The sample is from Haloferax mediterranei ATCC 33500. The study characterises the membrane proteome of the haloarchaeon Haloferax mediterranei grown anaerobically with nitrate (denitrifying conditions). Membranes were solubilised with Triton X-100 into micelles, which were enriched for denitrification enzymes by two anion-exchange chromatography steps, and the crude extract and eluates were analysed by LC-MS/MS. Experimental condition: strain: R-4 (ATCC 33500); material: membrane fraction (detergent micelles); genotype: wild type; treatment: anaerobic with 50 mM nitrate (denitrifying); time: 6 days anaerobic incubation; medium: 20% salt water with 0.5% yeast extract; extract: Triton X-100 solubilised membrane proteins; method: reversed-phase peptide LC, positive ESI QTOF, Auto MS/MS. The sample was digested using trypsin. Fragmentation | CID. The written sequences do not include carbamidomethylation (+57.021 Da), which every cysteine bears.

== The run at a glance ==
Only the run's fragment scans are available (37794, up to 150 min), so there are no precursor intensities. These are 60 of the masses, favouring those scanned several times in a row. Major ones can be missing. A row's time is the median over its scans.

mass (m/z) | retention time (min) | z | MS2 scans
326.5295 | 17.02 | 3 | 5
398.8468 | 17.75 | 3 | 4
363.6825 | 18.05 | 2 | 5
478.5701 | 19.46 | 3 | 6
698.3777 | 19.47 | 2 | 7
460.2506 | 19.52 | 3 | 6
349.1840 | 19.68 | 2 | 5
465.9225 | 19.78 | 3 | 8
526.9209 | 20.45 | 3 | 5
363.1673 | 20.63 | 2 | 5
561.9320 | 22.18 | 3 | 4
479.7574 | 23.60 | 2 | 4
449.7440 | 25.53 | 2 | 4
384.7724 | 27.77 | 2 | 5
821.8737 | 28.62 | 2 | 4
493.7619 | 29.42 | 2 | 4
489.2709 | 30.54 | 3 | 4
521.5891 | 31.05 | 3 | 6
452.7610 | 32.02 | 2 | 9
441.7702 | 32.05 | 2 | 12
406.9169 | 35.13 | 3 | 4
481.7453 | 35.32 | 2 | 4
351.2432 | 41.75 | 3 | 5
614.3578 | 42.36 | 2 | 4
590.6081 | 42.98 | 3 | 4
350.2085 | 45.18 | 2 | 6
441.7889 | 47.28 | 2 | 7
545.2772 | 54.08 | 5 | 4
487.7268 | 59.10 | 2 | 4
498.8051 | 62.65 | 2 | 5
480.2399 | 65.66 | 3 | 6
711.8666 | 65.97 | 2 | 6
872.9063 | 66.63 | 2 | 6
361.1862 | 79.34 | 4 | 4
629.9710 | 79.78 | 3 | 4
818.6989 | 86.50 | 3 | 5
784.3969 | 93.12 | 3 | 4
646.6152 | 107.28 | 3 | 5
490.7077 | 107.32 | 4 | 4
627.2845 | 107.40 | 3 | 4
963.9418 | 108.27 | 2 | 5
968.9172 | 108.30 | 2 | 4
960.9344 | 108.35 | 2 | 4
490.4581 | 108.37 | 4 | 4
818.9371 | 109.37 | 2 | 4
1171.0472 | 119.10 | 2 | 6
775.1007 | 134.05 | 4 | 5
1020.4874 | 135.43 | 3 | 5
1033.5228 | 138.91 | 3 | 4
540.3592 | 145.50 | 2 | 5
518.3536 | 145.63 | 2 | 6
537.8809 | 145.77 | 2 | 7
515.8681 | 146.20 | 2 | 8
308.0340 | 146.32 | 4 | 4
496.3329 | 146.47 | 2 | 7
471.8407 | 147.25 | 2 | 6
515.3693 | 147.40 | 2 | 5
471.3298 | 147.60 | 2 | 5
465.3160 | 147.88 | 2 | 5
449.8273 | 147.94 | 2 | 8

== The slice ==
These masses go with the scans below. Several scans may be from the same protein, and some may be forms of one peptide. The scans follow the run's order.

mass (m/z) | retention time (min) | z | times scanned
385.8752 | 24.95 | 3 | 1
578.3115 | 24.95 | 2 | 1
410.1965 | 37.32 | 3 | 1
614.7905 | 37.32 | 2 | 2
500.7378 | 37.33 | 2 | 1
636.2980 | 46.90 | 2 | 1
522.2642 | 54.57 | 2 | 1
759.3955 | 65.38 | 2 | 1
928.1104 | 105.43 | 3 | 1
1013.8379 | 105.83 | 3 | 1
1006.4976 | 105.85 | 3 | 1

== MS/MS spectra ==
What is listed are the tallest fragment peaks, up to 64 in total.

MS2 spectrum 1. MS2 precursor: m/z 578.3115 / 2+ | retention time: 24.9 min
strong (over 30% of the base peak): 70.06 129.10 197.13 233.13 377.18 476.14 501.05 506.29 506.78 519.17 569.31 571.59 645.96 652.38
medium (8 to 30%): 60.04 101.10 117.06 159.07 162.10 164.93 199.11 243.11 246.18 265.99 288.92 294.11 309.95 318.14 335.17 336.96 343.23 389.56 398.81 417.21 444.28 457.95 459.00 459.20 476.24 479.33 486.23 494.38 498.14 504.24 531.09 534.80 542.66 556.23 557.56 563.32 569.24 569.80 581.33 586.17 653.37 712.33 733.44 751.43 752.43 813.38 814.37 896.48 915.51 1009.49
Rank 1: SGPYVAHTPVK
ID confidence: 0.99
Other contenders: none in contention
Peak assignments: 60.04 [a(1)] | 70.06 [P immonium] | 117.06 [a(2)] | 129.10 [y(1)-H2O] | 246.18 [y(2)] | 318.14 [int GPY] | 343.23 [y(3)] | 417.21 [int GPYV] | 444.28 [y(4)] | 486.23 [b(5)-H2O] | 504.24 [b(5)] | 506.29 [y(9)++] | 534.80 [y(10)++] | 563.32 [y(5)-H2O] | 569.31 [p-H2O++] | 569.80 [p-NH3++] | 652.38 [y(6)] | 733.44 [y(7)-H2O] | 751.43 [y(7)] | 813.38 [b(8)] | 896.48 [y(8)-H2O] | 1009.49 [b(10)]

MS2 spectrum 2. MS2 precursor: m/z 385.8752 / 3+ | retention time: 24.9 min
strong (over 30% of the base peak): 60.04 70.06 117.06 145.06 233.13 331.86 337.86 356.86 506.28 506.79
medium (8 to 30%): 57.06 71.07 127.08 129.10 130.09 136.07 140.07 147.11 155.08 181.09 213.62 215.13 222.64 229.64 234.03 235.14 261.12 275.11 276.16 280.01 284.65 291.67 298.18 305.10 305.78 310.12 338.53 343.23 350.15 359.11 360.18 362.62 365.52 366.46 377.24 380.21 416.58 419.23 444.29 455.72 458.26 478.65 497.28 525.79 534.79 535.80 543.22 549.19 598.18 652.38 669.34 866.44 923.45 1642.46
The same neutral mass as scan 1, in a different charge state and at about the same time. Shared peaks include that scan's y(3), y(4), y(6), y(9)++ and y(10)++.
Rank 1: SGPYVAHTPVK
ID confidence: 0.99
Other contenders: none in contention
Peak assignments: 70.06 [P immonium] | 71.07 [P immonium iso1] | 117.06 [a(2)] | 130.09 [y(1)-NH3] | 145.06 [b(2)] | 147.11 [y(1)] | 337.86 [y(9)+++] | 343.23 [y(3)] | 380.21 [p-NH3+++] | 444.29 [y(4)] | 455.72 [b(9)++] | 497.28 [y(9)-H2O++] | 506.28 [y(9)++] | 506.79 [y(9)++ iso1] | 525.79 [y(10)-H2O++] | 534.79 [y(10)++] | 652.38 [y(6)]

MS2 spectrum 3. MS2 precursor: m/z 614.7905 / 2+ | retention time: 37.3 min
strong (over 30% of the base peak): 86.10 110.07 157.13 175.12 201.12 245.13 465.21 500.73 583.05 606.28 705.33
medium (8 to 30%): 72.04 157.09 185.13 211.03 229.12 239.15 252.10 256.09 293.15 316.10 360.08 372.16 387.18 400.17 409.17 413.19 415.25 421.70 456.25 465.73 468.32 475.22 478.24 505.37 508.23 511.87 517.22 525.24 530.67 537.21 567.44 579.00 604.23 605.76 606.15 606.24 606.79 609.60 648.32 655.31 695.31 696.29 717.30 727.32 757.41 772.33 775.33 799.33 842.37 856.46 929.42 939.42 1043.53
Rank 1: DIASHGNPFDR
ID confidence: 0.99
Other contenders: none in contention
Peak assignments: 86.10 [L/I immonium] | 110.07 [H immonium] | 175.12 [y(1)] | 201.12 [a(2)] | 229.12 [b(2)] | 387.18 [b(4)] | 413.19 [y(7)-NH3++] | 421.70 [y(7)++] | 465.21 [y(8)++] | 500.73 [y(9)++] | 606.28 [p-NH3++] | 648.32 [y(5)] | 695.31 [b(7)] | 705.33 [y(6)] | 775.33 [b(8)-NH3] | 842.37 [y(7)] | 929.42 [y(8)] | 939.42 [b(9)]

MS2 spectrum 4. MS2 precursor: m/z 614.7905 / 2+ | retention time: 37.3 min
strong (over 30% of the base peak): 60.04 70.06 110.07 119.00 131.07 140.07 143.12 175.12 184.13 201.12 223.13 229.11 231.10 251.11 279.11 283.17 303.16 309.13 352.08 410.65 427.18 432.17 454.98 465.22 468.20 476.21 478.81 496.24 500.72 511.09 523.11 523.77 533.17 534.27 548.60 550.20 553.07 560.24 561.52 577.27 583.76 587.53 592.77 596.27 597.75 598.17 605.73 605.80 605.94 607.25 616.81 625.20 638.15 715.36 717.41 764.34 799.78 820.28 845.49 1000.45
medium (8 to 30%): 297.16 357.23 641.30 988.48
The same precursor as scan 3 and at about the same time. Shared peaks include scan 3's b(2), y(1), y(8)++ and y(9)++.
Rank 1: DIASHGNPFDR
ID confidence: 0.90
Other contenders: none in contention
Peak assignments: 60.04 [S immonium] | 70.06 [P immonium] | 110.07 [H immonium] | 175.12 [y(1)] | 201.12 [a(2)] | 229.11 [b(2)] | 465.22 [y(8)++] | 500.72 [y(9)++] | 534.27 [y(4)] | 1000.45 [y(9)]

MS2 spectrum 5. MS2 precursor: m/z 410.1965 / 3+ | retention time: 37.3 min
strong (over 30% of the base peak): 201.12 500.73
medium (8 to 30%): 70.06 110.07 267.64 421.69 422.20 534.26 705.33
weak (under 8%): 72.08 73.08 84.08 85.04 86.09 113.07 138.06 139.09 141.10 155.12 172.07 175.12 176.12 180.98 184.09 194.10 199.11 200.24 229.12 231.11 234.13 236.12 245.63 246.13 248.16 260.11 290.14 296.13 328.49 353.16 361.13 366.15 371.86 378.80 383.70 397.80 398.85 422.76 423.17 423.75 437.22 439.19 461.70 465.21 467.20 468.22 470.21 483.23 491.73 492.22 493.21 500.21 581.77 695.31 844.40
Same neutral mass as scan 3, at another charge and at about the same time. Recurring here: that scan's b(2), b(7), y(1), y(6), y(7)++, y(8)++ and y(9)++.
Rank 1: DIASHGNPFDR
ID confidence: 0.99
Other contenders: none in contention
Peak assignments: 70.06 [P immonium] | 86.09 [L/I immonium] | 110.07 [H immonium] | 172.07 [int GN] | 175.12 [y(1)] | 201.12 [a(2)] | 229.12 [b(2)] | 267.64 [y(4)++] | 290.14 [y(2)] | 296.13 [int ASH] | 353.16 [y(6)++] | 421.69 [y(7)++] | 437.22 [y(3)] | 461.70 [b(9)-NH3++] | 465.21 [y(8)++] | 470.21 [b(9)++] | 491.73 [y(9)-H2O++] | 492.22 [y(9)-NH3++] | 500.73 [y(9)++] | 534.26 [y(4)] | 695.31 [b(7)] | 705.33 [y(6)]

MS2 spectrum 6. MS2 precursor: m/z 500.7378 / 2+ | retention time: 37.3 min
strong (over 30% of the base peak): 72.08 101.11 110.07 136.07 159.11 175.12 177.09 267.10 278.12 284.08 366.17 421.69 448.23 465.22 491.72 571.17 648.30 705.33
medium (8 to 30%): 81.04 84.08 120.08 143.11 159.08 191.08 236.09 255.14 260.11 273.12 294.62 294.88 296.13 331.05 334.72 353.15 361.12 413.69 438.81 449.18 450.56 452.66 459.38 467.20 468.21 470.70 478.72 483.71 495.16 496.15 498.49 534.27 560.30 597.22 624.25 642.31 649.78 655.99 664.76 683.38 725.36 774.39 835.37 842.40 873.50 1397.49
Relative to scan 3, the neutral mass is about 228.11 Da lighter. Recurring here: scan 3's y(1), y(6), y(7)++ and y(8)++. Shifted by that mass: that scan's b(4) to 159.08 (b(2) here), b(7) to 467.20 (b(5) here).
Rank 1: ASHGNPFDR
ID confidence: 0.99
Other contenders: none in contention
Peak assignments: 110.07 [H immonium] | 120.08 [F immonium] | 159.08 [b(2)] | 175.12 [y(1)] | 273.12 [y(2)-NH3] | 278.12 [b(3)-H2O] | 353.15 [b(4)] | 421.69 [y(7)++] | 449.18 [b(5)-H2O] | 465.22 [y(8)++] | 467.20 [b(5)] | 491.72 [p-H2O++] | 534.27 [y(4)] | 648.30 [y(5)] | 705.33 [y(6)] | 842.40 [y(7)]

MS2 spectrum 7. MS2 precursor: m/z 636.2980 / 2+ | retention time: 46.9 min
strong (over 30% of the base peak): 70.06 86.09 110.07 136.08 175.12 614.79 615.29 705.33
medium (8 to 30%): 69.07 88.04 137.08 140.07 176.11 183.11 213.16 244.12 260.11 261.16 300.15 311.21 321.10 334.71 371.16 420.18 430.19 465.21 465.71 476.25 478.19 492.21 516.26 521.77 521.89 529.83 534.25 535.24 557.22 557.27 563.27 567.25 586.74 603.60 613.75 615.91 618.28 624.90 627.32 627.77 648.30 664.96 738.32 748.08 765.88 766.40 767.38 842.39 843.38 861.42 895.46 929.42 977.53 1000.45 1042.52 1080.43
Against scan 5, the neutral mass is about 43.01 Da heavier. The peaks in common include scan 5's y(1), y(6) and y(8)++. Moved by the same mass: that scan's b(7) to 738.32.
Rank 1: (carb)-DIASHGNPFDR
ID confidence: 0.90
Other contenders: none in contention
Peak assignments: 70.06 [P immonium] | 86.09 [L/I immonium] | 88.04 [D immonium] | 110.07 [H immonium] | 175.12 [y(1)] | 420.18 [y(3)-NH3] | 430.19 [b(4)] | 465.21 [y(8)++] | 492.21 [y(9)-NH3++] | 516.26 [y(4)-H2O] | 557.27 [y(10)++] | 567.25 [b(5)] | 627.77 [p-NH3++] | 648.30 [y(5)] | 705.33 [y(6)] | 738.32 [b(7)] | 842.39 [y(7)] | 929.42 [y(8)] | 1000.45 [y(9)] | 1080.43 [b(10)-NH3]

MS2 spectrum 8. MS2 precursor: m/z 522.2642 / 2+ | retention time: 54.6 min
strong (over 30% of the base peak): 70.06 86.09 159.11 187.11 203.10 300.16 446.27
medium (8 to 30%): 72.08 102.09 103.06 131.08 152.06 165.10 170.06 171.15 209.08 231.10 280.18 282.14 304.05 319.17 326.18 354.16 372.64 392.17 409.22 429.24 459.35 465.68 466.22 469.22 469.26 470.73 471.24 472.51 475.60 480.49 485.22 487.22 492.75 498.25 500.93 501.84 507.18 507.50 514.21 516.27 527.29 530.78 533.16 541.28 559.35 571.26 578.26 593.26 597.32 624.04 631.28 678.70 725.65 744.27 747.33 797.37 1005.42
Rank 1: SVELSVEPPS
ID confidence: 0.99
Other contenders: none in contention
Peak assignments: 70.06 [P immonium] | 72.08 [V immonium] | 86.09 [L/I immonium] | 159.11 [a(2)] | 187.11 [b(2)] | 203.10 [y(2)] | 300.16 [y(3)] | 429.24 [b(4)] | 498.25 [b(5)-H2O] | 516.27 [b(5)] | 597.32 [b(6)-H2O]
Another precursor seems to contribute: KQDM(ox)LDEEIASIR, 3+, precursor 521.93. Ions: 446.27 [y(4)] | 559.35 [y(5)] | 747.33 [b(6)] | 1005.42 [b(8)]

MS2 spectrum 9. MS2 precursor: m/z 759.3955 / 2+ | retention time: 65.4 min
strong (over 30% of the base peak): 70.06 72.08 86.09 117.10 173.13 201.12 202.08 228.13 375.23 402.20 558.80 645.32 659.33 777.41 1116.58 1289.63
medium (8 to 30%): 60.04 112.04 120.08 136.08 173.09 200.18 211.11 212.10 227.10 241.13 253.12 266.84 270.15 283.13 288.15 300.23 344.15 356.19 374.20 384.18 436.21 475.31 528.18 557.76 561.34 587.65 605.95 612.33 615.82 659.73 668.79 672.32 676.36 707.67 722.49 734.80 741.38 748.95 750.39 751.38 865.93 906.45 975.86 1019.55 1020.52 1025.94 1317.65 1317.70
Rank 1: SLSNPLETDSVSLR
ID confidence: 0.99
Other contenders: none in contention
Peak assignments: 70.06 [P immonium] | 72.08 [V immonium] | 86.09 [L/I immonium] | 173.13 [a(2)] | 201.12 [b(2)] | 202.08 [int SN] | 270.15 [b(3)-H2O] | 288.15 [b(3)] | 374.20 [a(4)] | 375.23 [y(3)] | 384.18 [b(4)-H2O] | 402.20 [b(4)] | 558.80 [y(10)++] | 561.34 [y(5)] | 612.33 [b(6)] | 615.82 [y(11)++] | 659.33 [y(12)++] | 676.36 [y(6)] | 741.38 [b(7)] | 750.39 [p-H2O++] | 777.41 [y(7)] | 906.45 [y(8)] | 1019.55 [y(9)] | 1116.58 [y(10)] | 1317.65 [y(12)]

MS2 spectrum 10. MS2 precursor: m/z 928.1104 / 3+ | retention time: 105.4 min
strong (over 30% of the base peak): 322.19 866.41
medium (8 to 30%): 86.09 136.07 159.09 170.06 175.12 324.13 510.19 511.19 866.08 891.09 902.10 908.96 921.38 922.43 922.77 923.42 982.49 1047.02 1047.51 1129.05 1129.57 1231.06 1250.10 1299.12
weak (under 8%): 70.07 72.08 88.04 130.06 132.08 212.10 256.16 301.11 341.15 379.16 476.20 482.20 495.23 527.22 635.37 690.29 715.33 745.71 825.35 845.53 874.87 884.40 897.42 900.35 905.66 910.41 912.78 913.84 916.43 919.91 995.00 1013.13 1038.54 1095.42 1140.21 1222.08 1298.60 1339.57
Rank 1: WPGGEYEFENDVVSALTRPPTDFR
ID confidence: 0.90
Other contenders: none in contention
Peak assignments: 70.07 [P immonium] | 72.08 [V immonium] | 86.09 [L/I immonium] | 88.04 [D immonium] | 136.07 [Y immonium] | 159.09 [W immonium] | 175.12 [y(1)] | 212.10 [int PGG] | 322.19 [y(2)] | 341.15 [int PGGE] | 527.22 [b(5)] | 690.29 [b(6)] | 715.33 [y(6)-NH3] | 866.08 [y(23)+++] | 908.96 [y(16)++] | 922.43 [p-NH3+++] | 982.49 [y(17)++] | 1047.02 [y(18)++] | 1047.51 [y(18)++ iso1] | 1222.08 [b(22)-H2O++] | 1231.06 [b(22)++] | 1250.10 [y(22)++] | 1298.60 [y(23)++]

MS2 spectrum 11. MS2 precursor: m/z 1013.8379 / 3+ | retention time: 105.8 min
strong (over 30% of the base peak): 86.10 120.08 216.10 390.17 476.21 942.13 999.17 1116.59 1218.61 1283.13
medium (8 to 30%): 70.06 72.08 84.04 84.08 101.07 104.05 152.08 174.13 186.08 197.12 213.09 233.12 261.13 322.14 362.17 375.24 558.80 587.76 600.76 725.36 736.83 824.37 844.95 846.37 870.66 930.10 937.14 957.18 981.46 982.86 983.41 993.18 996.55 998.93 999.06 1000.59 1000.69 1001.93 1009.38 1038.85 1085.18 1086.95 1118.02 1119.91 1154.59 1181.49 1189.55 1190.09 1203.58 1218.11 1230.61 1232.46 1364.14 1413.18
Rank 1: TNPYEGAGTGYLLYSLSNPLETDSVSLR + a sodium ion in place of a proton (+21.982 Da) (site open)
ID confidence: 0.30
Other contenders: none in contention
Peak assignments: 70.06 [P immonium] | 72.08 [V immonium] | 84.04 [E-H2O immonium] | 86.10 [L/I immonium] | 216.10 [b(2)] | 322.14 [int TGY] | 375.24 [y(3)] | 476.21 [b(4)] | 558.80 [y(10)++] | 942.13 [y(26)+++] | 1116.59 [y(10)] | 1230.61 [y(11)] | 1364.14 [y(25)++]

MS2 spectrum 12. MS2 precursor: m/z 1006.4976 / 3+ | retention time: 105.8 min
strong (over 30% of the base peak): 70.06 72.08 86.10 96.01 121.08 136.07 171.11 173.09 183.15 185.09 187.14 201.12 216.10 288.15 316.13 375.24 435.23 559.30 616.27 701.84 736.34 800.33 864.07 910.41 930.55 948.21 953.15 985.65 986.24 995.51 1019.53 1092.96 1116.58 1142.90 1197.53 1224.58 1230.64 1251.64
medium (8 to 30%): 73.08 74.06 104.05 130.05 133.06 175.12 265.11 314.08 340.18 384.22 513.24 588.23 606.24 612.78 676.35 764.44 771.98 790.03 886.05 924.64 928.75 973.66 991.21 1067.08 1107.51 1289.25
Relative to scan 9, the neutral mass is about 1499.69 Da heavier. Recurring here: that scan's y(3), y(6), y(9) and y(10).
Rank 1: TNPYEGAGTGYLLYSLSNPLETDSVSLR
ID confidence: 0.90
Other contenders: none in contention
Peak assignments: 70.06 [P immonium] | 72.08 [V immonium] | 86.10 [L/I immonium] | 136.07 [Y immonium] | 175.12 [y(1)] | 216.10 [b(2)] | 288.15 [int SLS] | 340.18 [int PLE] | 375.24 [y(3)] | 588.23 [b(5)-NH3] | 676.35 [y(6)] | 1019.53 [y(9)] | 1116.58 [y(10)] | 1230.64 [y(11)]

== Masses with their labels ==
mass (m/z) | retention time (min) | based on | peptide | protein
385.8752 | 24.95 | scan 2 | SGPYVAHTPVK | Uncharacterized protein (I3R3G0)
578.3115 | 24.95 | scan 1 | SGPYVAHTPVK | Uncharacterized protein (I3R3G0)
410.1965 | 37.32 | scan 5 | DIASHGNPFDR | Uncharacterized protein (I3R3G0)
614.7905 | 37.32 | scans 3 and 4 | DIASHGNPFDR | Uncharacterized protein (I3R3G0)
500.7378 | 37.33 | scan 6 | ASHGNPFDR | Uncharacterized protein (I3R3G0)
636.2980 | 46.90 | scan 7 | (carb)-DIASHGNPFDR | Uncharacterized protein (I3R3G0)
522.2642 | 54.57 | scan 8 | SVELSVEPPS | Uncharacterized protein (I3R3G0)
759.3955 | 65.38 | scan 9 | SLSNPLETDSVSLR | Uncharacterized protein (I3R3G0)
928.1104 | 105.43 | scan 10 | WPGGEYEFENDVVSALTRPPTDFR | Uncharacterized protein (I3R3G0)
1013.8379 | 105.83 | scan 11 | TNPYEGAGTGYLLYSLSNPLETDSVSLR, carrying a sodium ion in place of a proton (+21.982 Da) at an undetermined site (only a guess) | Uncharacterized protein (I3R3G0), if the peptide is right
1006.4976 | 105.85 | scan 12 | TNPYEGAGTGYLLYSLSNPLETDSVSLR | Uncharacterized protein (I3R3G0)

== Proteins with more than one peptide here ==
- Scans 1, 2, 3, 4, 5, 6, 7, 8, 9, 10 and 12: 7 peptides of Uncharacterized protein (HFX_1054, I3R3G0). These scans cover residues 128-190, 229-239 and 282-291 of its 291 residues. Scan 11 may belong here too.